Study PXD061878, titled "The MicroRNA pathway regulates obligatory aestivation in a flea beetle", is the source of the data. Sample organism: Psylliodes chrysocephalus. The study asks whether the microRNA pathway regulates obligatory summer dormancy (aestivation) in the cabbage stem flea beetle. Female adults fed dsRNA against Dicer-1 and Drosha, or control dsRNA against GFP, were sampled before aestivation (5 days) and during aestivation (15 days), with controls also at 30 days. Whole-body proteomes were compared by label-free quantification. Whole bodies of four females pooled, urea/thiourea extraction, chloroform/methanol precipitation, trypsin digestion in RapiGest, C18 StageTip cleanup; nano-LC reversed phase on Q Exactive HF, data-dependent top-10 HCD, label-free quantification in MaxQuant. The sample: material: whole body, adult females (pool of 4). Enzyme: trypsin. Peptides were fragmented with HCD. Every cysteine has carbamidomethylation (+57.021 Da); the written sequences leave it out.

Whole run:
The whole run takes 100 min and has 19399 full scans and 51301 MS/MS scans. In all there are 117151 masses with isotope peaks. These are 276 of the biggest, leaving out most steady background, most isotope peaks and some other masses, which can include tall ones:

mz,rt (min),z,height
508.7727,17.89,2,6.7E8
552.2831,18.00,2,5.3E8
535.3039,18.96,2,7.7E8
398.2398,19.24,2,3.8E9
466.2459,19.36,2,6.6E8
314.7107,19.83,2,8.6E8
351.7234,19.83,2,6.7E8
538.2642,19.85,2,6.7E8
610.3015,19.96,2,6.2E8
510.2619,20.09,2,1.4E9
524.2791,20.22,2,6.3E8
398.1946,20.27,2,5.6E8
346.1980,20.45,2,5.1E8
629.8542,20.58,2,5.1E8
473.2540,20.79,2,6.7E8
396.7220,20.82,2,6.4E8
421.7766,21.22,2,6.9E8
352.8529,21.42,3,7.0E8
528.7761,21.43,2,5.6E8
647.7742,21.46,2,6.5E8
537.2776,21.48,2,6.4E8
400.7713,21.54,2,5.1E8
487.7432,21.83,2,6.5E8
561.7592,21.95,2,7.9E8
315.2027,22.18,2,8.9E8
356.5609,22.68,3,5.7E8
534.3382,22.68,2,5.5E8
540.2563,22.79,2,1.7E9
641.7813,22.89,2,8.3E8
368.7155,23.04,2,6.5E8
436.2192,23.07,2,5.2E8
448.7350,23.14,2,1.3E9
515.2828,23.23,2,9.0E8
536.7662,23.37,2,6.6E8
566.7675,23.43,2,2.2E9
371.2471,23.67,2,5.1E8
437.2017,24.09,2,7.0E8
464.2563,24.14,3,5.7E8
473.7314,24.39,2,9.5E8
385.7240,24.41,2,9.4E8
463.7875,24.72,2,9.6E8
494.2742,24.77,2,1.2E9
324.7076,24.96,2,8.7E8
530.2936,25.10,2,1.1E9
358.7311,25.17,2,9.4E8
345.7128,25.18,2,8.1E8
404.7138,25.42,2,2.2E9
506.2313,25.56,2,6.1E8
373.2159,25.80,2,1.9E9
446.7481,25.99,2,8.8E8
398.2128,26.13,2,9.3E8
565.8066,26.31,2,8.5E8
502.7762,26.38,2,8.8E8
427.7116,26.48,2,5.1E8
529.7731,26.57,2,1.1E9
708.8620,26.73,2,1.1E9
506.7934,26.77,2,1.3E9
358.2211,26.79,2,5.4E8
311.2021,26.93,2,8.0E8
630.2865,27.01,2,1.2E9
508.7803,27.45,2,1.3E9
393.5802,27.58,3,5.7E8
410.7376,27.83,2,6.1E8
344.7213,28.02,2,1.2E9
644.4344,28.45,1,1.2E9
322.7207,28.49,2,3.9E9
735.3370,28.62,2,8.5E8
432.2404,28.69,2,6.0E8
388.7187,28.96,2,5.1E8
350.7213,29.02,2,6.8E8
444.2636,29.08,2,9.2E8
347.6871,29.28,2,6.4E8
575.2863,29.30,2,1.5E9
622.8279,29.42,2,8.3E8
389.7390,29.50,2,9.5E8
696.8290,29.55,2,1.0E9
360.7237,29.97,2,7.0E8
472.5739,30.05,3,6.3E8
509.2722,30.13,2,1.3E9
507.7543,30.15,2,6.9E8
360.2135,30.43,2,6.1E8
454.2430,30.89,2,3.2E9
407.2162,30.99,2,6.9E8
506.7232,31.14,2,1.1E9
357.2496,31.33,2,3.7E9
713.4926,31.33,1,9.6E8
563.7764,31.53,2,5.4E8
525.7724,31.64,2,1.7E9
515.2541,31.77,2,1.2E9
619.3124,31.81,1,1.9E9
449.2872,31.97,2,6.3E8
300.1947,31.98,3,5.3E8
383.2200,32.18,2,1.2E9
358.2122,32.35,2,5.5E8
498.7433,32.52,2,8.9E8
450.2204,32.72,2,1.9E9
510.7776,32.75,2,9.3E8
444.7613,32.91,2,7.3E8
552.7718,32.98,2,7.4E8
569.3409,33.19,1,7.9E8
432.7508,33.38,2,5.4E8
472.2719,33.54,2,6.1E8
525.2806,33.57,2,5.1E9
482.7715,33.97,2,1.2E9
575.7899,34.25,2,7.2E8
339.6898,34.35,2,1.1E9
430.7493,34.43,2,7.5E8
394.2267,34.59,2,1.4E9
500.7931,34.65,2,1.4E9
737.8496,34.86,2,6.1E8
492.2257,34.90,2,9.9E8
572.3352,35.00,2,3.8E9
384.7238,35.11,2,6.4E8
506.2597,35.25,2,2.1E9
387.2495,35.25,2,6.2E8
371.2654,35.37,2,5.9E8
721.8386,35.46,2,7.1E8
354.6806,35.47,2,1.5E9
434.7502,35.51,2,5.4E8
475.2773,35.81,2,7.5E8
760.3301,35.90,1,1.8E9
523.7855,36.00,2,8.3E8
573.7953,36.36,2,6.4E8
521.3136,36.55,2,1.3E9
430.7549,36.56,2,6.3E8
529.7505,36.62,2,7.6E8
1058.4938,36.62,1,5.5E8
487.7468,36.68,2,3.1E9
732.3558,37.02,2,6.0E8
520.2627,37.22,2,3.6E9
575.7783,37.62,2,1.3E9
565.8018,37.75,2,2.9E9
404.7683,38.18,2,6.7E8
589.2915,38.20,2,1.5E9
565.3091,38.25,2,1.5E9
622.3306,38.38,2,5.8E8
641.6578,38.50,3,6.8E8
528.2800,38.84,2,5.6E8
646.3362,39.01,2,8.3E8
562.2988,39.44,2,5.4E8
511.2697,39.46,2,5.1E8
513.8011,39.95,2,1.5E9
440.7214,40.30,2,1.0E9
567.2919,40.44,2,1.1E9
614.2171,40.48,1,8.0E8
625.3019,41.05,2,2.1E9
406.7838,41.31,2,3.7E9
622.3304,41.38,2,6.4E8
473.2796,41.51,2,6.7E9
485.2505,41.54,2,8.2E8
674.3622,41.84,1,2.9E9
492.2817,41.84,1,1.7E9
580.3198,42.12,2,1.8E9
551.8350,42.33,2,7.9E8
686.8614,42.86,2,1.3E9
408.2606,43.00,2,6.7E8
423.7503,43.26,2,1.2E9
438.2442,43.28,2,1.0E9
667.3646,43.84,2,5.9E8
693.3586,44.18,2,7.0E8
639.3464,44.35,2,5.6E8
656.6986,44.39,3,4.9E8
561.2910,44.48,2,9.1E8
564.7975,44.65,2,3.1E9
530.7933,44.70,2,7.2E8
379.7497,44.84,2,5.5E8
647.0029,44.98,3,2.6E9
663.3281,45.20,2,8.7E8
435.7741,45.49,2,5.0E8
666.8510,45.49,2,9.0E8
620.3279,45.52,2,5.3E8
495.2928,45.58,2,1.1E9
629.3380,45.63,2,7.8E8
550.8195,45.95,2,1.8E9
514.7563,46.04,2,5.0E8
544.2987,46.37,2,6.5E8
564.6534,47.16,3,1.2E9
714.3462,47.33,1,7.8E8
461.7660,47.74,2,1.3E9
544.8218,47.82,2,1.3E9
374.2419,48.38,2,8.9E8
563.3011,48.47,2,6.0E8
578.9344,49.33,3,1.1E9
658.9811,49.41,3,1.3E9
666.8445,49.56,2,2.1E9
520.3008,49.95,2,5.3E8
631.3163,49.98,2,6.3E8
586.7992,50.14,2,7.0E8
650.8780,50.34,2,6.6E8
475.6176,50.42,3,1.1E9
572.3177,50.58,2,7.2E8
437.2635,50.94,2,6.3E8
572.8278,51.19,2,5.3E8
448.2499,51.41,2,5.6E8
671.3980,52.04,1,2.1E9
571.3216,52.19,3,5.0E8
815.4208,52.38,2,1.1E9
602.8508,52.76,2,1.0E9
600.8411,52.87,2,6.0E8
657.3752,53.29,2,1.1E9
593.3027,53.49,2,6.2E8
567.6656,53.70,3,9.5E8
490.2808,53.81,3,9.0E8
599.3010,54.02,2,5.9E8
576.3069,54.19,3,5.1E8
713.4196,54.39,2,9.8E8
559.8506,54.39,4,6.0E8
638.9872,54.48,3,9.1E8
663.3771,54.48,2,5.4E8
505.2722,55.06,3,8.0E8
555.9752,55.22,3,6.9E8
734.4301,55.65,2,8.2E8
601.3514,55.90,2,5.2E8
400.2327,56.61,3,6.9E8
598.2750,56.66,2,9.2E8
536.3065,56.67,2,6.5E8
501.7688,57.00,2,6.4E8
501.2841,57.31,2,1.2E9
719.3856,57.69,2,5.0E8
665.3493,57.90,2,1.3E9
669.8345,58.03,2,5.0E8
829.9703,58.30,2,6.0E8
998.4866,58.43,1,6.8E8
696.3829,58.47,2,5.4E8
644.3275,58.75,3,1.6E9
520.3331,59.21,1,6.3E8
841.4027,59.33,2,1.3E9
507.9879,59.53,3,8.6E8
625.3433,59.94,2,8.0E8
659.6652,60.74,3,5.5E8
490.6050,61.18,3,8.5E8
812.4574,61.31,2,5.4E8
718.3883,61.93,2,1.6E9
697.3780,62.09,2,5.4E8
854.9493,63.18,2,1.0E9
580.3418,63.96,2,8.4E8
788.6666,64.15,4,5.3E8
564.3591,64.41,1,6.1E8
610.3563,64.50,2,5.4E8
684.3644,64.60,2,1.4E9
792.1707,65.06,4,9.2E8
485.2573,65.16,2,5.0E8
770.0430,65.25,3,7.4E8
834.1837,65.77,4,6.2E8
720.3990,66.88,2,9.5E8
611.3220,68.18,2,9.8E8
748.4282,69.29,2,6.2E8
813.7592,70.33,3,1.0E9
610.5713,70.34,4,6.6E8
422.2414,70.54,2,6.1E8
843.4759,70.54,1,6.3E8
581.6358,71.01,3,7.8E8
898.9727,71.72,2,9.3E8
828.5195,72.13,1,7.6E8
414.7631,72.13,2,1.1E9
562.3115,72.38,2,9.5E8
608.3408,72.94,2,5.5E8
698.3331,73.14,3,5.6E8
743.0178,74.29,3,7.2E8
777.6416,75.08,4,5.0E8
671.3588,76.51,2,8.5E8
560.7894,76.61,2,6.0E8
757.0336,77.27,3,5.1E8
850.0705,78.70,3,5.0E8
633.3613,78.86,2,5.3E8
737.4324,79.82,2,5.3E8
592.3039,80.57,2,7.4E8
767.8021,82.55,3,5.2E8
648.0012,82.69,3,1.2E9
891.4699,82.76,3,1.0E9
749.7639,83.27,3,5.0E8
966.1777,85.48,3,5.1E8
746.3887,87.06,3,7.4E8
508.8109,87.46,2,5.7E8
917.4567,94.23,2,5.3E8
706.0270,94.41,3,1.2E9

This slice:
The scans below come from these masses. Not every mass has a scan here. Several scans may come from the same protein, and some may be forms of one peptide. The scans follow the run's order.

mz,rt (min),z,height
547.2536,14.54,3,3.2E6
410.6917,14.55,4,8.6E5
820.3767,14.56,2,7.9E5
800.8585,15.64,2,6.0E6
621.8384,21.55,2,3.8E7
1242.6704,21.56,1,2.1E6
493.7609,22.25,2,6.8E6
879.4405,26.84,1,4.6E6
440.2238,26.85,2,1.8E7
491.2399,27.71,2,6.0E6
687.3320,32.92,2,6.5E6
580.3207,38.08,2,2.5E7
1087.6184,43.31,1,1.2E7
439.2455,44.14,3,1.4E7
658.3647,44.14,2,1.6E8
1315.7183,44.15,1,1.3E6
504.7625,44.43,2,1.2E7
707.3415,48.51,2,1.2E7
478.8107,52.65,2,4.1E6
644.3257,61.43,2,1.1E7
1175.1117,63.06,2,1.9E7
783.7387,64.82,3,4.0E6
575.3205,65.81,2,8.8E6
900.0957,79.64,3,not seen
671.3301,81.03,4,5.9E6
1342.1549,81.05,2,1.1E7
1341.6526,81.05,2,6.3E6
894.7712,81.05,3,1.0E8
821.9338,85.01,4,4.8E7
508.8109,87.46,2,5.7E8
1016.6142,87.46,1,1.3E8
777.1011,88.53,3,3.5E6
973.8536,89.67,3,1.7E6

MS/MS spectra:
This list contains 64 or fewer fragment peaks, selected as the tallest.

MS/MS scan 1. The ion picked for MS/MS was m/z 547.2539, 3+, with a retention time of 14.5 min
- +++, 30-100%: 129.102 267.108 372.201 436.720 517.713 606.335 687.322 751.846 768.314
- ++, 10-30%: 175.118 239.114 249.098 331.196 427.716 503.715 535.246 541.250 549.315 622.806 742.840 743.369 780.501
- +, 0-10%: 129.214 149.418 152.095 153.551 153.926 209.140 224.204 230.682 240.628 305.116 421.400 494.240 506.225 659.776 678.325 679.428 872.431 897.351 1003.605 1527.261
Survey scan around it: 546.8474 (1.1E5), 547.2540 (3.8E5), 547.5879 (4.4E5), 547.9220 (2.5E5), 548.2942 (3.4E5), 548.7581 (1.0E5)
Fragment matches:
- y(1)+, 175.118
- y(4)+, 549.315
- y(5)+, 606.335
- y(6)++, 372.201
- y(7)+, 872.431
- y(7)++, 436.720
- y(8)++, 494.240
- y(10)++, 622.806
- y(11)++, 687.322
- y(12)++, 751.846
- b(2)+, 267.108
- b(6)+, 768.314
- b(7)+, 897.351
- b(8)++, 517.713
- b(11)++, 659.776
- y(7)-H2O++, 427.716
- y(11)-H2O++, 678.325
- y(12)-H2O++, 742.840
- b(2)-H2O+, 249.098
- a(2)+, 239.114
- parent-H2O+++, 541.250
Leading candidate: HEEKEDEHGQVFR, very strong
From: SHSP domain-containing protein (PSYICH_LOCUS12577, A0A9P0D5B1)

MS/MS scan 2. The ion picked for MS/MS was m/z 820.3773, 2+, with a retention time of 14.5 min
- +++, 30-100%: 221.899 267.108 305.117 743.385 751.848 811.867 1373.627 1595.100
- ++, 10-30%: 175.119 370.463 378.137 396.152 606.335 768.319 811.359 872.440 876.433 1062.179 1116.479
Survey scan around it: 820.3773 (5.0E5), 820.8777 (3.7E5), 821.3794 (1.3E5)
Same neutral mass as scan 1, at another charge and at about the same time. The peaks in common include scan 1's b(2)+, b(6)+, y(1)+, y(5)+, y(7)+ and y(12)++.
Fragment matches:
- y(1)+, 175.119
- y(5)+, 606.335
- y(6)+, 743.385
- y(7)+, 872.440
- y(11)+, 1373.627
- y(12)++, 751.848
- b(2)+, 267.108
- b(3)+, 396.152
- b(6)+, 768.319
- b(3)-H2O+, 378.137
- parent-NH3++, 811.867
Leading candidate: HEEKEDEHGQVFR, very strong
From: SHSP domain-containing protein (PSYICH_LOCUS12577, A0A9P0D5B1)

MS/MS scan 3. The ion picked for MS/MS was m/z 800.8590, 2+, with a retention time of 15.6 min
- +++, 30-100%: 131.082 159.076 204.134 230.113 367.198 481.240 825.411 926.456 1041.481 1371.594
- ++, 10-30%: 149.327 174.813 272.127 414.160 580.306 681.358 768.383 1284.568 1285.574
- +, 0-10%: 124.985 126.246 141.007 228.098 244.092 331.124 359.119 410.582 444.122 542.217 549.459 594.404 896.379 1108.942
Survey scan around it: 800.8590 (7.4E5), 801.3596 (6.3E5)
Fragment matches:
- y(2)+, 204.134
- y(3)+, 367.198
- y(4)+, 481.240
- y(5)+, 580.306
- y(6)+, 681.358
- y(7)+, 768.383
- y(8)+, 825.411
- y(9)+, 926.456
- y(10)+, 1041.481
- y(12)+, 1284.568
- y(13)+, 1371.594
- b(2)+, 159.076
- b(3)+, 230.113
- b(5)-H2O+, 414.160
- b(6)-H2O+, 542.217
- a(2)+, 131.082
- internal DQ, 244.092
- internal SDQ, 331.124
- internal DQD, 359.119
- y(12)+ iso1, 1285.574
Leading candidate: SAASDQDTGSTVNYGK, very strong
From: SHSP domain-containing protein (PSYICH_LOCUS12577, A0A9P0D5B1)

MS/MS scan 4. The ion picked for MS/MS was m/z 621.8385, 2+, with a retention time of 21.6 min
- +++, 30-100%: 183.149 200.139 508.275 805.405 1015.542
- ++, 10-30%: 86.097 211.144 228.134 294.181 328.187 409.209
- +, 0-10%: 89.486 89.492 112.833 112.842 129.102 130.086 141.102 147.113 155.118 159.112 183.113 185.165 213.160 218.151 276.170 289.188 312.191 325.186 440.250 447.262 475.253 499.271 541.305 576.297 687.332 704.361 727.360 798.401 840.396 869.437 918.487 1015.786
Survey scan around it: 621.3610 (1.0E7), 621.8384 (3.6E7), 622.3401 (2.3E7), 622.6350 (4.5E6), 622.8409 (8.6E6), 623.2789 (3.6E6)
Fragment matches:
- y(1)+, 147.113
- y(2)+, 218.151
- y(3)+, 289.188
- y(5)+, 475.253
- y(6)+, 576.297
- y(7)+, 704.361
- y(8)+, 805.405
- y(9)+, 918.487
- y(10)+, 1015.542
- y(10)++, 508.275
- b(2)+, 228.134
- b(3)+, 325.186
- y(1)-H2O+, 129.102
- y(1)-NH3+, 130.086
- y(7)-NH3+, 687.332
- y(10)-H2O++, 499.271
- a(2)+, 200.139
- internal IP-CO, 183.149
- internal IP, 211.144
- internal PIT-H2O, 294.181
- internal PIT, 312.191
- internal PITQ, 440.250
- immonium L/I, 86.097
Leading candidate: NIPITQTGEAAK, very strong
From: SHSP domain-containing protein (PSYICH_LOCUS12577, A0A9P0D5B1)

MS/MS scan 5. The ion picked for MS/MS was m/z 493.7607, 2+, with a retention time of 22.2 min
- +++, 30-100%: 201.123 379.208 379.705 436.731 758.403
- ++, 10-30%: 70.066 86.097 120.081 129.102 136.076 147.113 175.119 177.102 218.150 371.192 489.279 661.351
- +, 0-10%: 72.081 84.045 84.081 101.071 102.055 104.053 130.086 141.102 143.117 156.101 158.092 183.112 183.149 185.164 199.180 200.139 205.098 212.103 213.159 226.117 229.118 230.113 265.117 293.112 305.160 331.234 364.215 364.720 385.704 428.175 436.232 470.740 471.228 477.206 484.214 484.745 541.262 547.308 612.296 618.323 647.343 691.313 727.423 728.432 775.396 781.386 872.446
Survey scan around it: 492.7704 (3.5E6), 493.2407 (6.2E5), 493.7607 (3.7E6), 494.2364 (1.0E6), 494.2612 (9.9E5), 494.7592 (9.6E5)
Fragment matches:
- y(1)+, 147.113
- y(2)+, 218.150
- y(3)+, 331.234
- y(5)+, 547.308
- y(6)+, 661.351
- y(7)+, 758.403
- y(7)++, 379.705
- b(2)+, 229.118
- y(1)-H2O+, 129.102
- y(1)-NH3+, 130.086
- y(2)-H2O+, 200.139
- y(7)-NH3++, 371.192
- a(2)+, 201.123
- internal PN, 212.103
- internal PNSE, 428.175
- internal PNSEL, 541.262
- internal PNSELA, 612.296
- immonium P, 70.066
- immonium E-H2O, 84.045
- immonium K-NH3, 84.081
- immonium L/I, 86.097
- immonium E, 102.055
Leading candidate: DIPNSELAK, very strong
From: Globin domain-containing protein (PSYICH_LOCUS9113, A0A9P0D2E2)

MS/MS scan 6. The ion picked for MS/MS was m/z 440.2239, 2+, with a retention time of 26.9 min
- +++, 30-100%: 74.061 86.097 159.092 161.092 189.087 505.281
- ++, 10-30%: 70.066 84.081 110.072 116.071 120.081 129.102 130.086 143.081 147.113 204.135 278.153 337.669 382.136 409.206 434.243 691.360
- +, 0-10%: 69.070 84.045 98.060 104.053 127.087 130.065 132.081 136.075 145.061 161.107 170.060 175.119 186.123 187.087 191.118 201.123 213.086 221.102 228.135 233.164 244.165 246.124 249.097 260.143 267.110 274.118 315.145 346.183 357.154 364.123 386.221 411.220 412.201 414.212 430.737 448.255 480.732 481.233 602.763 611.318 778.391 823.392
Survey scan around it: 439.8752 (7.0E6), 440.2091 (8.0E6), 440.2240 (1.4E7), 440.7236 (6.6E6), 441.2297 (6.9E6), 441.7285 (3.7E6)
Fragment matches:
- y(1)+, 147.113
- y(2)+, 278.153
- y(4)+, 434.243
- y(5)+, 505.281
- y(6)+, 691.360
- y(6)++, 346.183
- y(7)+, 778.391
- b(2)+, 189.087
- y(1)-H2O+, 129.102
- y(1)-NH3+, 130.086
- y(2)-H2O+, 260.143
- y(6)-NH3++, 337.669
- b(3)-H2O+, 357.154
- a(1)+, 74.061
- a(2)+, 161.092
- internal AGV, 228.135
- internal SW-CO, 246.124
- internal SW, 274.118
- internal WAG, 315.145
- internal WAGV, 414.212
- immonium K-NH3, 84.081
- immonium M, 104.053
- immonium W, 159.092
Leading candidate: TSWAGVMK, very strong
From: Globin domain-containing protein (PSYICH_LOCUS9113, A0A9P0D2E2)

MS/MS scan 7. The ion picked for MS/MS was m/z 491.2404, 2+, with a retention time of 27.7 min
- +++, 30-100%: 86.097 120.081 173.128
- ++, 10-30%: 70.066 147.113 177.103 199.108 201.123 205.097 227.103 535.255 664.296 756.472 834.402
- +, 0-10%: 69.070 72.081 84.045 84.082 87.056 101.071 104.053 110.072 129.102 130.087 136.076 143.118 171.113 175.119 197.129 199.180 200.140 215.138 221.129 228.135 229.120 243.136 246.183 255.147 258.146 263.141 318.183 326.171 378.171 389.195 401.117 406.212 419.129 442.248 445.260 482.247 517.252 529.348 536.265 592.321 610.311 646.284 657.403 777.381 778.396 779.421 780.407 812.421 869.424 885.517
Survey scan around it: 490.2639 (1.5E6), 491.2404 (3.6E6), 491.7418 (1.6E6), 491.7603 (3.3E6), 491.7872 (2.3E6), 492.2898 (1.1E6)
Fragment matches:
- y(1)+, 147.113
- y(2)+, 246.183
- y(3)+, 406.212
- y(4)+, 535.255
- y(5)+, 664.296
- y(6)+, 777.381
- y(6)++, 389.195
- y(7)+, 834.402
- b(2)+, 205.097
- b(3)+, 318.183
- y(1)-H2O+, 129.102
- y(1)-NH3+, 130.087
- y(5)-H2O+, 646.284
- a(2)+, 177.103
- internal GI-CO, 143.118
- internal GI, 171.113
- internal IE-CO, 215.138
- internal IE, 243.136
- immonium V, 72.081
- immonium E-H2O, 84.045
- immonium K-NH3, 84.082
- immonium L/I, 86.097
- immonium F, 120.081
Leading candidate: FGIEECVK, very strong
From: Asparagine synthetase [glutamine-hydrolyzing] (PSYICH_LOCUS772, A0A9P0CJG6)

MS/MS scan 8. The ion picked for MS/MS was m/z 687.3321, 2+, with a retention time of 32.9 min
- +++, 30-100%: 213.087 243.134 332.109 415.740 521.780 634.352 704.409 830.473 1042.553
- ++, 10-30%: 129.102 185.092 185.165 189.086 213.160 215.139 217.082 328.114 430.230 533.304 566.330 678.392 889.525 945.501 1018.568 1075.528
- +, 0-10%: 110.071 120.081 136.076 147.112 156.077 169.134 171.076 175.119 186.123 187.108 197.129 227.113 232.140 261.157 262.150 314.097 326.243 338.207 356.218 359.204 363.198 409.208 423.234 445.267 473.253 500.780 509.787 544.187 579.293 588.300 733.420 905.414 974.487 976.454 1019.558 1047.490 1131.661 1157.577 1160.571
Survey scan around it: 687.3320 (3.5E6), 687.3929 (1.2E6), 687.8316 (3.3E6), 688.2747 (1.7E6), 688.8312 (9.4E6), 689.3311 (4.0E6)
Fragment matches:
- y(1)+, 175.119
- y(2)+, 262.150
- y(3)+, 363.198
- y(5)+, 533.304
- y(6)+, 634.352
- y(7)+, 733.420
- y(8)+, 830.473
- y(8)++, 415.740
- y(9)+, 945.501
- y(9)++, 473.253
- y(10)+, 1042.553
- y(10)++, 521.780
- y(11)+, 1157.577
- y(11)++, 579.293
- b(2)+, 217.082
- b(3)+, 332.109
- b(5)+, 544.187
- b(3)-H2O+, 314.097
- a(2)+, 189.086
- internal PV-CO, 169.134
- internal DP-CO, 185.092
- internal PV, 197.129
- internal DP, 213.087
- internal LT, 215.139
- internal DDP, 328.114
- internal PDPV, 409.208
Leading candidate: TDDPDPVTGLTSR, very strong
From: Globin domain-containing protein (PSYICH_LOCUS9113, A0A9P0D2E2)

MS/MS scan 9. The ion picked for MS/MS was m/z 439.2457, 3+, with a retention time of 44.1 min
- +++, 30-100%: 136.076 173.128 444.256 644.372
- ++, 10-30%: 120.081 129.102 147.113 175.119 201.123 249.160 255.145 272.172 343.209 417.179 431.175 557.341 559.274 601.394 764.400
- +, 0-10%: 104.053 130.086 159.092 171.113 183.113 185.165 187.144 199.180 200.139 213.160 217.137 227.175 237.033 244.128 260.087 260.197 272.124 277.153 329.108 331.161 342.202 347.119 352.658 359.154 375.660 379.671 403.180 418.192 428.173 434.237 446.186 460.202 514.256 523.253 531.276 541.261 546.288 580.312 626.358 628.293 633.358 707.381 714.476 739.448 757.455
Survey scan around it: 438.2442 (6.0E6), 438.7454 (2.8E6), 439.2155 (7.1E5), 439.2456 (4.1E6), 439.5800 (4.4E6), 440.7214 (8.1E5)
Fragment matches:
- y(1)+, 175.119
- y(2)+, 272.172
- y(3)+, 343.209
- y(4)+, 444.256
- y(5)+, 557.341
- y(6)+, 644.372
- y(7)+, 757.455
- b(2)+, 201.123
- b(4)+, 403.180
- b(5)+, 460.202
- b(6)+, 559.274
- y(2)-NH3+, 255.145
- y(6)-H2O+, 626.358
- y(7)-H2O+, 739.448
- b(2)-H2O+, 183.113
- b(6)-H2O+, 541.261
- a(2)+, 173.128
- a(6)+, 531.276
- internal VL-CO, 185.165
- internal VL, 213.160
- internal SDG, 260.087
- internal DGV, 272.124
- internal SSDG, 347.119
- internal SDGV, 359.154
Leading candidate: LSSDGVLSITAPR, very strong
From: SHSP domain-containing protein (PSYICH_LOCUS12577, A0A9P0D5B1)

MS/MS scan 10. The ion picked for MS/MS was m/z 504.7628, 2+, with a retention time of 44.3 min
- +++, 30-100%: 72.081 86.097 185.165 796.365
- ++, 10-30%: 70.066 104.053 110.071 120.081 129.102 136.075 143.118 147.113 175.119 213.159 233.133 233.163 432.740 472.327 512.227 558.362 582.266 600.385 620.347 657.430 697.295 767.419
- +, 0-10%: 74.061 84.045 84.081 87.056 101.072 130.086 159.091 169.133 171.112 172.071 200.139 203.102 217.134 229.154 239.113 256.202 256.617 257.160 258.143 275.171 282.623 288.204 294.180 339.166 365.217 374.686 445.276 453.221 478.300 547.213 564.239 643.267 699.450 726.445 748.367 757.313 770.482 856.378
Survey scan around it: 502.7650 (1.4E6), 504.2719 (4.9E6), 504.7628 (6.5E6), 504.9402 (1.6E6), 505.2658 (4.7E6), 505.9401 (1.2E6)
Fragment matches:
- y(1)+, 175.119
- y(4)+, 582.266
- y(5)+, 697.295
- y(6)+, 796.365
- b(2)+, 213.159
- a(2)+, 185.165
- immonium V, 72.081
- immonium E-H2O, 84.045
- immonium L/I, 86.097
- immonium M, 104.053
- immonium F, 120.081
Leading candidate: VIVDEFMR, strong
From: Ubiquitin-like domain-containing protein (PSYICH_LOCUS5946, A0A9P0CQI0)
Likely interfering peptide: HTLCMNVVLGIQK, 3+, precursor 504.94. Ions: y(1)+ 147.113, b(2)+ 239.113, y(2)+ 275.171, y(4)+ 445.276, b(4)+ 512.227, y(5)+ 558.362, b(5)+ 643.267, y(6)+ 657.430, b(6)+ 757.313, b(7)+ 856.378

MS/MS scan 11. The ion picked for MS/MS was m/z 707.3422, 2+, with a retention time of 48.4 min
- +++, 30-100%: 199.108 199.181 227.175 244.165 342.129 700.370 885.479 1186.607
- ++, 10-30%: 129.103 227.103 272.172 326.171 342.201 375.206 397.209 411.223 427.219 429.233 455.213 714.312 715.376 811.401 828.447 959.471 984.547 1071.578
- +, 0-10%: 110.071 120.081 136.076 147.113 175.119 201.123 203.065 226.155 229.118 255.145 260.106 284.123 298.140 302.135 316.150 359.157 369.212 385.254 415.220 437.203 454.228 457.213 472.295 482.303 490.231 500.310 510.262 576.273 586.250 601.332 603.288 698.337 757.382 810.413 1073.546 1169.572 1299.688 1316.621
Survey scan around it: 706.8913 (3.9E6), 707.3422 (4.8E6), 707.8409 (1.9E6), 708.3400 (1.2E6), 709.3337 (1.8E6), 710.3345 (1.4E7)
Fragment matches:
- y(1)+, 147.113
- y(2)+, 244.165
- y(3)+, 375.206
- y(4)+, 490.231
- y(6)+, 700.370
- y(8)+, 959.471
- y(11)+, 1316.621
- b(2)+, 227.103
- b(3)+, 342.129
- b(4)+, 455.213
- b(5)+, 586.250
- b(6)+, 714.312
- y(1)-H2O+, 129.103
- y(2)-H2O+, 226.155
- y(7)-H2O+, 810.413
- y(7)-NH3+, 811.401
- y(10)-H2O+, 1169.572
- b(4)-H2O+, 437.203
- a(2)+, 199.108
- a(4)+, 427.219
- parent-H2O++, 698.337
- internal PID, 326.171
- internal QPID, 454.228
- internal PIDM, 457.213
Leading candidate: PEDLMQPIDMPK, very strong
From: SHSP domain-containing protein (PSYICH_LOCUS12577, A0A9P0D5B1)

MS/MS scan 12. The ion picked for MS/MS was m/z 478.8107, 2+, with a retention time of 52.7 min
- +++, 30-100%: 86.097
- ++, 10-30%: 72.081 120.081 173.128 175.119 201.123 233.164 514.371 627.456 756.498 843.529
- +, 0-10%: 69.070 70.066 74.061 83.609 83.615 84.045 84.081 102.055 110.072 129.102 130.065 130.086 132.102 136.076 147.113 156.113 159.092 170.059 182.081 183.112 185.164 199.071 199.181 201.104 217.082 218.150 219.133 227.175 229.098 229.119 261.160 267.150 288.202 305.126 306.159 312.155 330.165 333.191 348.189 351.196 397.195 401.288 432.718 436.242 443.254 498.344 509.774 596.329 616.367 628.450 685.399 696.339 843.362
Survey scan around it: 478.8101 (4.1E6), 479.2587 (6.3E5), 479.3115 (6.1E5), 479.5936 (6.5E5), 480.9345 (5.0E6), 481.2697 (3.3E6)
Fragment matches:
- y(1)+, 175.119
- y(2)+, 288.202
- y(3)+, 401.288
- y(4)+, 514.371
- y(5)+, 627.456
- y(6)+, 756.498
- y(7)+, 843.529
- b(2)+, 201.123
- b(3)+, 330.165
- b(4)+, 443.254
- b(2)-H2O+, 183.112
- b(3)-H2O+, 312.155
- a(2)+, 173.128
- internal SE-H2O, 199.071
- internal LL-CO, 199.181
- internal SE, 217.082
- internal LL, 227.175
- immonium E-H2O, 84.045
- immonium L/I, 86.097
- immonium E, 102.055
Leading candidate: ISELLLLR, very strong
From: Dolichyldiphosphatase (PSYICH_LOCUS577, A0A9P0G3P8)

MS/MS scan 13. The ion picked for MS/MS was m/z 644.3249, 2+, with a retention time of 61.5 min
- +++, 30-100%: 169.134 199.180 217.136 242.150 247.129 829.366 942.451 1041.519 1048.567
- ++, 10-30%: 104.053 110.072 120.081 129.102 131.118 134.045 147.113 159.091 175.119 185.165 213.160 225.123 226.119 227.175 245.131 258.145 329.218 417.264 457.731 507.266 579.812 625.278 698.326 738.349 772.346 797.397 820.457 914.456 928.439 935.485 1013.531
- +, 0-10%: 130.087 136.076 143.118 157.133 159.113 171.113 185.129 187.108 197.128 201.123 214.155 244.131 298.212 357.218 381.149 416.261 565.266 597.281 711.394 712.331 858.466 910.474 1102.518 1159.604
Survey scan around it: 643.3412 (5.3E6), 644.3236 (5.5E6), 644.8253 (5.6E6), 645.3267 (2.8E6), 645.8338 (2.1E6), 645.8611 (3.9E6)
Fragment matches:
- y(1)+, 134.045
- y(2)+, 247.129
- b(2)+, 245.131
- b(5)+, 625.278
- b(6)+, 772.346
- b(7)+, 829.366
- b(8)+, 942.451
- b(9)+, 1041.519
- y(8)-H2O+, 910.474
- a(2)+, 217.136
- a(5)+, 597.281
- a(8)+, 914.456
- a(9)+, 1013.531
- internal DQH, 381.149
- immonium M, 104.053
- immonium H, 110.072
- immonium F, 120.081
Leading candidate: IMDQHFGLVLD, very strong
From: SHSP domain-containing protein (PSYICH_LOCUS12577, A0A9P0D5B1)

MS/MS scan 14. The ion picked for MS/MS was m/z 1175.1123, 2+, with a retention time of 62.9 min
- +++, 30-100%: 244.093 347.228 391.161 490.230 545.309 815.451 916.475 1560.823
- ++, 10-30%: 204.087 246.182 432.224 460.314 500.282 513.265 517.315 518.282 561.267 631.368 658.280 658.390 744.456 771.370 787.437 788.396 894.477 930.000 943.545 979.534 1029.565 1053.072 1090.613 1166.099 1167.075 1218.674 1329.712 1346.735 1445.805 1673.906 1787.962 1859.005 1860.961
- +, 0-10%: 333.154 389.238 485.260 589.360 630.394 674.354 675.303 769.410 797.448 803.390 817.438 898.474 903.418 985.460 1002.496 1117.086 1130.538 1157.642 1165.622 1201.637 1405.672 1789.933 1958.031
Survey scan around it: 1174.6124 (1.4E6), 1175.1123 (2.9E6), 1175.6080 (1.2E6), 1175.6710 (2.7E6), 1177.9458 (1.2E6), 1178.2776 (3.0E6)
Fragment matches:
- y(2)+, 246.182
- y(3)+, 347.228
- y(4)+, 460.314
- y(5)+, 589.360
- y(7)+, 815.451
- y(8)+, 943.545
- y(9)+, 1090.613
- y(10)+, 1218.674
- y(11)+, 1346.735
- y(12)+, 1445.805
- y(13)+, 1560.823
- y(14)+, 1673.906
- y(15)+, 1787.962
- y(15)++, 894.477
- y(16)+, 1859.005
- y(16)++, 930.000
- y(17)+, 1958.031
- y(17)++, 979.534
- y(18)++, 1053.072
- y(19)++, 1117.086
- b(2)+, 244.093
- b(3)+, 391.161
- b(4)+, 490.230
- b(5)+, 561.267
- b(6)+, 675.303
- b(7)+, 788.396
- b(8)+, 903.418
- b(9)+, 1002.496
- b(10)+, 1130.538
- b(12)+, 1405.672
- y(7)-H2O+, 797.448
- y(10)-NH3+, 1201.637
- y(11)-NH3+, 1329.712
- b(6)-NH3+, 658.280
- b(7)-NH3+, 771.370
- b(9)-NH3+, 985.460
- parent-H2O++, 1165.622
- parent-NH3++, 1166.099
- internal FVAN, 432.224
Leading candidate: DQFVANLDVQQFKPEEITVK via the M+1 peak, very strong
From: SHSP domain-containing protein (PSYICH_LOCUS12577, A0A9P0D5B1)

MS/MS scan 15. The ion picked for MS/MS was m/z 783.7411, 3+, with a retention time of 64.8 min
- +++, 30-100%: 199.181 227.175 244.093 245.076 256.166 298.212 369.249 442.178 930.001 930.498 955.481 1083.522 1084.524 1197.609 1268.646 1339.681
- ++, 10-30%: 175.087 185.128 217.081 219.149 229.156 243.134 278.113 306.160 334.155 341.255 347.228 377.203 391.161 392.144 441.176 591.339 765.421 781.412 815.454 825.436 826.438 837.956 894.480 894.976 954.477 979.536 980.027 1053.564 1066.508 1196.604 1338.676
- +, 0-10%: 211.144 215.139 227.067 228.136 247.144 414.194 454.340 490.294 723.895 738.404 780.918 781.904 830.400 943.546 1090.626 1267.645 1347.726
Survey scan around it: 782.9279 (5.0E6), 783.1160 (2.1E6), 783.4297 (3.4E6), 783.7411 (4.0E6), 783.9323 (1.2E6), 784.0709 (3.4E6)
Fragment matches:
- y(3)+, 347.228
- y(7)+, 815.454
- y(8)+, 943.546
- y(9)+, 1090.626
- y(11)+, 1347.726
- y(12)++, 723.895
- y(13)++, 781.412
- y(14)++, 837.956
- y(15)++, 894.976
- y(16)++, 930.498
- y(17)++, 980.027
- y(18)++, 1053.564
- b(2)+, 244.093
- b(3)+, 391.161
- y(2)-NH3+, 229.156
- b(2)-NH3+, 227.067
Leading candidate: DQFVANLDVQ[+0.9840]QFKPEEITVK, weak; or DQFVANLDVQQ[+0.9840]FKPEEITVK, weak
The site of the modification is ambiguous.
From: SHSP domain-containing protein (PSYICH_LOCUS12577, A0A9P0D5B1)

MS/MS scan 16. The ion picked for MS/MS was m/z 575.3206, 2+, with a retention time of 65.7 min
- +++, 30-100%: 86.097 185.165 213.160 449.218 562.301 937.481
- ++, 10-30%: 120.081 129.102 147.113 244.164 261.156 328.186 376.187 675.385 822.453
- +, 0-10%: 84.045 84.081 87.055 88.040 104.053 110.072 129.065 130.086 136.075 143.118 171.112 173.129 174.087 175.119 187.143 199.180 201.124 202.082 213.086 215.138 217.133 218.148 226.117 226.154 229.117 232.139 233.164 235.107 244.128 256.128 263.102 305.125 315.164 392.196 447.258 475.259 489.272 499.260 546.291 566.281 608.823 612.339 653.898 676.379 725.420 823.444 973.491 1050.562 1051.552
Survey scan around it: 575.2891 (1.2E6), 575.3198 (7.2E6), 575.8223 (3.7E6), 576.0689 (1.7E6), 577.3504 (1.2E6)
Fragment matches:
- y(1)+, 147.113
- y(2)+, 261.156
- y(3)+, 392.196
- y(4)+, 449.218
- y(5)+, 562.301
- y(6)+, 675.385
- y(7)+, 822.453
- y(8)+, 937.481
- y(9)+, 1050.562
- b(2)+, 213.160
- b(3)+, 328.186
- b(4)+, 475.259
- y(1)-H2O+, 129.102
- y(1)-NH3+, 130.086
- y(2)-NH3+, 244.128
- a(2)+, 185.165
- a(4)+, 447.258
- internal LG-CO, 143.118
- internal LG, 171.112
- internal LD-CO, 201.124
- internal LD, 229.117
- internal DF-CO, 235.107
- internal DF, 263.102
- internal LDF, 376.187
- internal LDFI, 489.272
- immonium K-NH3, 84.081
- immonium L/I, 86.097
- immonium N, 87.055
- immonium D, 88.040
- immonium M, 104.053
- immonium F, 120.081
Leading candidate: VLDFILGMNK, very strong
From: GPR158/179 extracellular domain-containing protein (PSYICH_LOCUS1211, A0A9P0G4M8)

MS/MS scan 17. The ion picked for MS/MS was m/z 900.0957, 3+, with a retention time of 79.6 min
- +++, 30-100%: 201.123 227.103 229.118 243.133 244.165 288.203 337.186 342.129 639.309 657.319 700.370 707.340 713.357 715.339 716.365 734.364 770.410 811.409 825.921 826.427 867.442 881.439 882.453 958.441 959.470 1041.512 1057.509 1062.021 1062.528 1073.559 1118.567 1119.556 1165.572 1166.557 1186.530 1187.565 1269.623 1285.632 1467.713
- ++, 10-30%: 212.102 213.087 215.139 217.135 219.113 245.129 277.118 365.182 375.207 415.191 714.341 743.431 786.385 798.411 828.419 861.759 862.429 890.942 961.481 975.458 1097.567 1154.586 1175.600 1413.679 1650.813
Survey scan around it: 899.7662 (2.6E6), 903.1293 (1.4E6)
Compared with scan 11, this peptide measures about 1284.60 Da heavier. The peaks in common include scan 11's y(2)+, y(3)+, y(6)+ and y(8)+.
Fragment matches:
- y(2)+, 244.165
- y(3)+, 375.207
- y(6)+, 700.370
- y(7)+, 828.419
- y(8)+, 959.470
- y(10)+, 1187.565
- y(12)+, 1413.679
- y(12)++, 707.340
- b(8)+, 958.441
- b(9)+, 1057.509
- b(11)+, 1285.632
- y(7)-NH3+, 811.409
- y(15)-NH3++, 862.429
- internal DPE, 342.129
Leading candidate: IM[+15.9949]DQHFGLVLDPEDLMQPIDMPK, moderate; or IMDQH[+15.9949]FGLVLDPEDLMQPIDMPK, very weak; or IMDQHFGLVLDPEDLM[+15.9949]QPIDMPK, very weak
The site of the modification is ambiguous.
From: SHSP domain-containing protein (PSYICH_LOCUS12577, A0A9P0D5B1)

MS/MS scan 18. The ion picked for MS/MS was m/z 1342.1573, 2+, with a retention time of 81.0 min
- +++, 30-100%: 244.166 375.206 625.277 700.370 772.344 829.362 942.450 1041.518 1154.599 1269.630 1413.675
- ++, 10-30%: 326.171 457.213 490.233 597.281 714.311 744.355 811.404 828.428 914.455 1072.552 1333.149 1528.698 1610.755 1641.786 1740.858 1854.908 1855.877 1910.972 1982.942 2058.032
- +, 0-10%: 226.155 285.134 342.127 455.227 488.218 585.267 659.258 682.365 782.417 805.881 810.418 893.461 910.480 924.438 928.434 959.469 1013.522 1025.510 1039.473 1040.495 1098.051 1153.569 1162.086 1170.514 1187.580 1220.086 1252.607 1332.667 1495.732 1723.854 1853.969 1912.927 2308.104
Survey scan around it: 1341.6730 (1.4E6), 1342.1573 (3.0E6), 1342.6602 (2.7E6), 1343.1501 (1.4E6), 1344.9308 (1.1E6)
Fragment matches:
- y(2)+, 244.166
- y(3)+, 375.206
- y(4)+, 490.233
- y(6)+, 700.370
- y(7)+, 828.428
- y(8)+, 959.469
- y(9)+, 1072.552
- y(10)+, 1187.580
- y(12)+, 1413.675
- y(13)+, 1528.698
- y(14)+, 1641.786
- y(15)+, 1740.858
- y(17)+, 1910.972
- y(18)+, 2058.032
- y(19)++, 1098.051
- y(20)++, 1162.086
- b(4)+, 488.218
- b(5)+, 625.277
- b(6)+, 772.344
- b(7)+, 829.362
- b(8)+, 942.450
- b(9)+, 1041.518
- b(10)+, 1154.599
- b(11)+, 1269.630
- b(13)+, 1495.732
- b(14)+, 1610.755
- b(14)++, 805.881
- b(17)+, 1982.942
- b(18)++, 1040.495
- b(20)+, 2308.104
- y(2)-H2O+, 226.155
- y(6)-H2O+, 682.365
- y(7)-H2O+, 810.418
- y(7)-NH3+, 811.404
- y(20)-NH3++, 1153.569
- b(8)-H2O+, 924.438
- b(11)-NH3+, 1252.607
- a(5)+, 597.281
- a(6)+, 744.355
- a(8)+, 914.455
- a(9)+, 1013.522
- parent-NH3++, 1333.149
- internal HF, 285.134
- internal LDP, 326.171
- internal PIDM, 457.213
- internal PEDLMQ, 714.311
Leading candidate: IMDQHFGLVLDPEDLMQPIDMPK via the M+1 peak, very strong
From: SHSP domain-containing protein (PSYICH_LOCUS12577, A0A9P0D5B1)

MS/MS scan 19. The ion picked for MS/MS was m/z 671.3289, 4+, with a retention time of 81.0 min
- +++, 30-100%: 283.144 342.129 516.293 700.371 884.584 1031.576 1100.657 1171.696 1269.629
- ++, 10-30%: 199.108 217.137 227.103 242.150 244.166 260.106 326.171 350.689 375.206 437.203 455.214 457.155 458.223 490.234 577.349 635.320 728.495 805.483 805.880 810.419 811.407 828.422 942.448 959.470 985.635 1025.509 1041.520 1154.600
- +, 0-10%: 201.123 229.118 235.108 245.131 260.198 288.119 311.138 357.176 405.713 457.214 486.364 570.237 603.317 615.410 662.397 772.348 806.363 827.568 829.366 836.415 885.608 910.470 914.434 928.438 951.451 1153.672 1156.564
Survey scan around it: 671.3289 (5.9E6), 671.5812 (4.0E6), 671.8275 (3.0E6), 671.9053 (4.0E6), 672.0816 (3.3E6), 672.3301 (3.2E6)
Relative to scan 11, the neutral mass is about 1268.62 Da heavier. Shared peaks include that scan's y(2)+, y(3)+, y(4)+, y(6)+ and y(8)+.
Fragment matches:
- y(2)+, 244.166
- y(3)+, 375.206
- y(4)+, 490.234
- y(5)+, 603.317
- y(6)+, 700.371
- y(6)++, 350.689
- y(7)+, 828.422
- y(8)+, 959.470
- b(2)+, 245.131
- b(6)+, 772.348
- b(7)+, 829.366
- b(8)+, 942.448
- b(9)+, 1041.520
- b(10)+, 1154.600
- b(11)+, 1269.629
- b(11)++, 635.320
- b(14)++, 805.880
- y(7)-H2O+, 810.419
- y(7)-NH3+, 811.407
- y(7)-H2O++, 405.713
- a(2)+, 217.137
- internal LDP, 326.171
- internal DPE, 342.129
- internal LDPE, 455.214
- internal DPED, 457.155
- internal PIDM, 457.214
Leading candidate: IMDQHFGLVLDPEDLMQPIDMPK, very strong
From: SHSP domain-containing protein (PSYICH_LOCUS12577, A0A9P0D5B1)
Likely interfering peptide: GIADTGVLELLLK, 2+, precursor 671.40. Ions: b(3)+ 242.150, y(2)+ 260.198, b(4)+ 357.176, b(5)+ 458.223, y(4)+ 486.364, y(5)+ 615.410, y(6)+ 728.495, y(8)+ 884.584, y(9)+ 985.635, y(10)+ 1100.657, y(11)+ 1171.696

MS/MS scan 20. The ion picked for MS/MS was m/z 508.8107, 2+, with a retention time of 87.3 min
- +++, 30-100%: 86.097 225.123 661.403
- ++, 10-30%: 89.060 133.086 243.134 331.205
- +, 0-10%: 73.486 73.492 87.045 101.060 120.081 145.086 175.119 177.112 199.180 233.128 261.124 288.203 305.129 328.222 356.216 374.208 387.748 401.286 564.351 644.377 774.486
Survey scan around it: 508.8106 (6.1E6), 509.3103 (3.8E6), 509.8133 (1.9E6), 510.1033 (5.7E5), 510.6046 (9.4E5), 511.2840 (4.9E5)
Fragment matches:
- y(1)+, 175.119
- y(2)+, 288.203
- y(3)+, 401.286
- y(4)+, 564.351
- y(5)+, 661.403
- y(5)++, 331.205
- y(6)+, 774.486
- y(6)++, 387.748
- b(2)+, 243.134
- b(3)+, 356.216
- y(5)-NH3+, 644.377
- b(2)-H2O+, 225.123
- a(3)+, 328.222
- internal PY-CO, 233.128
- internal PY, 261.124
- internal LPY, 374.208
- immonium L/I, 86.097
Leading candidate: [+42.0106]-SLLPYLLR, very strong
From: SHSP domain-containing protein (PSYICH_LOCUS12577, A0A9P0D5B1)

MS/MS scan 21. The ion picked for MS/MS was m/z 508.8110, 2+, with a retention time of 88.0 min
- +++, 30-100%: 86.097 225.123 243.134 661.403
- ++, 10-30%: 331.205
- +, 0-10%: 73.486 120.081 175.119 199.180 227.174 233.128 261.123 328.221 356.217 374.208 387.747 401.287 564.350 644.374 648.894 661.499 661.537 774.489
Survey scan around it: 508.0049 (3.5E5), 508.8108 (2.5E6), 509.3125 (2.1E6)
The same precursor as scan 20. The peaks in common include that scan's b(3)+, y(1)+, y(3)+, y(4)+, y(5)+, y(5)++, y(6)+ and y(6)++.
Fragment matches:
- y(1)+, 175.119
- y(3)+, 401.287
- y(4)+, 564.350
- y(5)+, 661.403
- y(5)++, 331.205
- y(6)+, 774.489
- y(6)++, 387.747
- b(2)+, 243.134
- b(3)+, 356.217
- y(5)-NH3+, 644.374
- b(2)-H2O+, 225.123
- a(3)+, 328.221
- internal LL-CO, 199.180
- internal LL, 227.174
- internal PY-CO, 233.128
- internal PY, 261.123
- internal LPY, 374.208
- immonium L/I, 86.097
Leading candidate: [+42.0106]-SLLPYLLR, very strong
From: SHSP domain-containing protein (PSYICH_LOCUS12577, A0A9P0D5B1)

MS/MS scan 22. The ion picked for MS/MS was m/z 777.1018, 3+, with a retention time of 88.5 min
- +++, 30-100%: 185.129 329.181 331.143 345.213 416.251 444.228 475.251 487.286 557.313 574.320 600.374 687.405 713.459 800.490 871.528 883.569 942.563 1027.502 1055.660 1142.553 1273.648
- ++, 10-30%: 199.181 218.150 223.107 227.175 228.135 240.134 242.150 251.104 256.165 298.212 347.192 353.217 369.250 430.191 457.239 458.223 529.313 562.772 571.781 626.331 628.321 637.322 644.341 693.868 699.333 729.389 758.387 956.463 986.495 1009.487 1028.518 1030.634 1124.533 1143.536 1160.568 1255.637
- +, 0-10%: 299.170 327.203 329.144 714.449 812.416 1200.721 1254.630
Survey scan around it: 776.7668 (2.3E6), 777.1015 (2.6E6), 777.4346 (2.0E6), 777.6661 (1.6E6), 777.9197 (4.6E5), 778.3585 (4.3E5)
Fragment matches:
- y(2)+, 218.150
- y(3)+, 347.192
- y(4)+, 475.251
- y(5)+, 574.320
- y(6)+, 687.405
- y(7)+, 800.490
- y(8)+, 871.528
- y(9)+, 942.563
- b(3)+, 331.143
- b(4)+, 444.228
- b(5)+, 557.313
- b(6)+, 644.341
- b(8)+, 758.387
- b(10)+, 986.495
- b(12)+, 1160.568
- b(13)+, 1273.648
- y(3)-H2O+, 329.181
- y(4)-H2O+, 457.239
- y(4)-NH3+, 458.223
- b(6)-H2O+, 626.331
- b(12)-H2O+, 1142.553
- b(13)-H2O+, 1255.637
- a(5)+, 529.313
- internal IA, 185.129
- internal LL-CO, 199.181
- internal LL, 227.175
- internal VQ, 228.135
- internal IAA, 256.165
- internal LIA, 298.212
- internal QEA, 329.144
- internal LIAA, 369.250
Leading candidate: IGCLLSGGLDSSLIAALLVQEAK via the M+1 peak, very strong
From: Asparagine synthetase [glutamine-hydrolyzing] (PSYICH_LOCUS772, A0A9P0CJG6)

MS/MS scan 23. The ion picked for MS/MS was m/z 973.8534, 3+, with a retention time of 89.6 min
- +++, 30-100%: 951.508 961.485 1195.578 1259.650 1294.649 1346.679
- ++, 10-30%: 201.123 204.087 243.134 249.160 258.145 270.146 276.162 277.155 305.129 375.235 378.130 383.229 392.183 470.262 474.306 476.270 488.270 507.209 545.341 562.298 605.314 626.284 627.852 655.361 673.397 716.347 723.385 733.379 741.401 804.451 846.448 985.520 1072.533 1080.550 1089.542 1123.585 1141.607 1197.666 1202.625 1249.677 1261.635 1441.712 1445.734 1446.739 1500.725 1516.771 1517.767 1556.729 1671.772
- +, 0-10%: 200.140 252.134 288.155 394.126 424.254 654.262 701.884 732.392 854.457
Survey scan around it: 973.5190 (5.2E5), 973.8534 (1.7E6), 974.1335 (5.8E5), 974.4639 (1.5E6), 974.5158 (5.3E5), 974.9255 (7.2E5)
Fragment matches:
- y(4)+, 476.270
- y(5)+, 605.314
- y(6)+, 733.379
- y(7)+, 846.448
- y(8)+, 961.485
- y(9)+, 1089.542
- y(10)+, 1202.625
- y(11)+, 1259.650
- y(12)+, 1346.679
- y(13)+, 1445.734
- y(13)++, 723.385
- y(14)+, 1516.771
- b(2)+, 201.123
- b(3)+, 288.155
- b(5)+, 488.270
- b(12)+, 1141.607
- y(2)-H2O+, 258.145
- y(6)-NH3+, 716.347
- y(20)-NH3++, 1080.550
- b(3)-H2O+, 270.146
- b(4)-H2O+, 383.229
- b(5)-H2O+, 470.262
- b(12)-H2O+, 1123.585
- internal EL, 243.134
- internal PGVVA, 424.254
- y(13)+ iso1, 1446.739
- y(14)+ iso1, 1517.767
Leading candidate: VTSISPGVVATELFAVSGLQDIQESIEK via the M+2 peak, very strong
From: Farnesol dehydrogenase-like (PSYICH_LOCUS1996, A0A9P0CID0)

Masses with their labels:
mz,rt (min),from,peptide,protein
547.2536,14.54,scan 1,HEEKEDEHGQVFR,SHSP domain-containing protein (A0A9P0D5B1)
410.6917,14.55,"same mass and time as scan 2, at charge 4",HEEKEDEHGQVFR,SHSP domain-containing protein (A0A9P0D5B1)
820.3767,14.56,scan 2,HEEKEDEHGQVFR,SHSP domain-containing protein (A0A9P0D5B1)
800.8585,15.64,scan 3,SAASDQDTGSTVNYGK,SHSP domain-containing protein (A0A9P0D5B1)
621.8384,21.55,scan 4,NIPITQTGEAAK,SHSP domain-containing protein (A0A9P0D5B1)
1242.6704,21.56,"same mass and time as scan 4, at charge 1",NIPITQTGEAAK,SHSP domain-containing protein (A0A9P0D5B1)
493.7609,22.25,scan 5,DIPNSELAK,Globin domain-containing protein (A0A9P0D2E2)
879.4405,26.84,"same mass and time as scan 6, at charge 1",TSWAGVMK,Globin domain-containing protein (A0A9P0D2E2)
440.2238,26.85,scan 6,TSWAGVMK,Globin domain-containing protein (A0A9P0D2E2)
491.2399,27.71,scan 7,FGIEECVK,Asparagine synthetase [glutamine-hydrolyzing] (A0A9P0CJG6)
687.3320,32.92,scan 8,TDDPDPVTGLTSR,Globin domain-containing protein (A0A9P0D2E2)
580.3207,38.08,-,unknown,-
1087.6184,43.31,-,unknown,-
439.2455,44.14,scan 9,LSSDGVLSITAPR,SHSP domain-containing protein (A0A9P0D5B1)
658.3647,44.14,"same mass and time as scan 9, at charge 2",LSSDGVLSITAPR,SHSP domain-containing protein (A0A9P0D5B1)
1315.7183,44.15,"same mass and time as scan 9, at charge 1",LSSDGVLSITAPR,SHSP domain-containing protein (A0A9P0D5B1)
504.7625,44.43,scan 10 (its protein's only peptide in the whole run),VIVDEFMR,Ubiquitin-like domain-containing protein (A0A9P0CQI0) (rests on one peptide)
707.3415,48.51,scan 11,PEDLMQPIDMPK,SHSP domain-containing protein (A0A9P0D5B1)
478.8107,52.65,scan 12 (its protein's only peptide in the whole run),ISELLLLR,Dolichyldiphosphatase (A0A9P0G3P8) (rests on one peptide)
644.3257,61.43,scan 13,IMDQHFGLVLD,SHSP domain-containing protein (A0A9P0D5B1)
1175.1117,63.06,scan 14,DQFVANLDVQQFKPEEITVK via the M+1 peak,SHSP domain-containing protein (A0A9P0D5B1)
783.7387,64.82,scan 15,DQFVANLDVQ[+0.9840]QFKPEEITVK (site uncertain),SHSP domain-containing protein (A0A9P0D5B1)
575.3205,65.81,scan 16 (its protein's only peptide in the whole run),VLDFILGMNK,GPR158/179 extracellular domain-containing protein (A0A9P0G4M8) (rests on one peptide)
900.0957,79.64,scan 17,IM[+15.9949]DQHFGLVLDPEDLMQPIDMPK (site uncertain),SHSP domain-containing protein (A0A9P0D5B1)
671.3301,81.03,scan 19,IMDQHFGLVLDPEDLMQPIDMPK,SHSP domain-containing protein (A0A9P0D5B1)
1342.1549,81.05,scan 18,IMDQHFGLVLDPEDLMQPIDMPK via the M+1 peak,SHSP domain-containing protein (A0A9P0D5B1)
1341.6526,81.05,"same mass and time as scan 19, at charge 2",IMDQHFGLVLDPEDLMQPIDMPK,SHSP domain-containing protein (A0A9P0D5B1)
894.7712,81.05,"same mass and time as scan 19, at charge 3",IMDQHFGLVLDPEDLMQPIDMPK,SHSP domain-containing protein (A0A9P0D5B1)
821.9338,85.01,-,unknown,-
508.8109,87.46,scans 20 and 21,[+42.0106]-SLLPYLLR,SHSP domain-containing protein (A0A9P0D5B1)
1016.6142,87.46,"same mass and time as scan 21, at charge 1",[+42.0106]-SLLPYLLR,SHSP domain-containing protein (A0A9P0D5B1)
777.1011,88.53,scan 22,IGCLLSGGLDSSLIAALLVQEAK via the M+1 peak,Asparagine synthetase [glutamine-hydrolyzing] (A0A9P0CJG6)
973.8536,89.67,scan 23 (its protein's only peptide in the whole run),VTSISPGVVATELFAVSGLQDIQESIEK via the M+2 peak,Farnesol dehydrogenase-like (A0A9P0CID0) (rests on one peptide)

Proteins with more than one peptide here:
- Scans 1, 2, 3, 4, 9, 11, 13, 14, 15, 17, 18, 19, 20 and 21: 9 peptides of SHSP domain-containing protein (PSYICH_LOCUS12577, A0A9P0D5B1). These scans cover residues 2-9, 24-46, 61-96, 109-121, 142-154 and 164-175 of its 185 residues.
- Scans 5, 6 and 8: 3 peptides of Globin domain-containing protein (PSYICH_LOCUS9113, A0A9P0D2E2). These scans cover residues 16-28, 35-42 and 70-78 of its 172 residues.
- Scans 7 and 22: 2 peptides of Asparagine synthetase [glutamine-hydrolyzing] (PSYICH_LOCUS772, A0A9P0CJG6). These scans cover residues 109-116 and 251-273 of its 564 residues.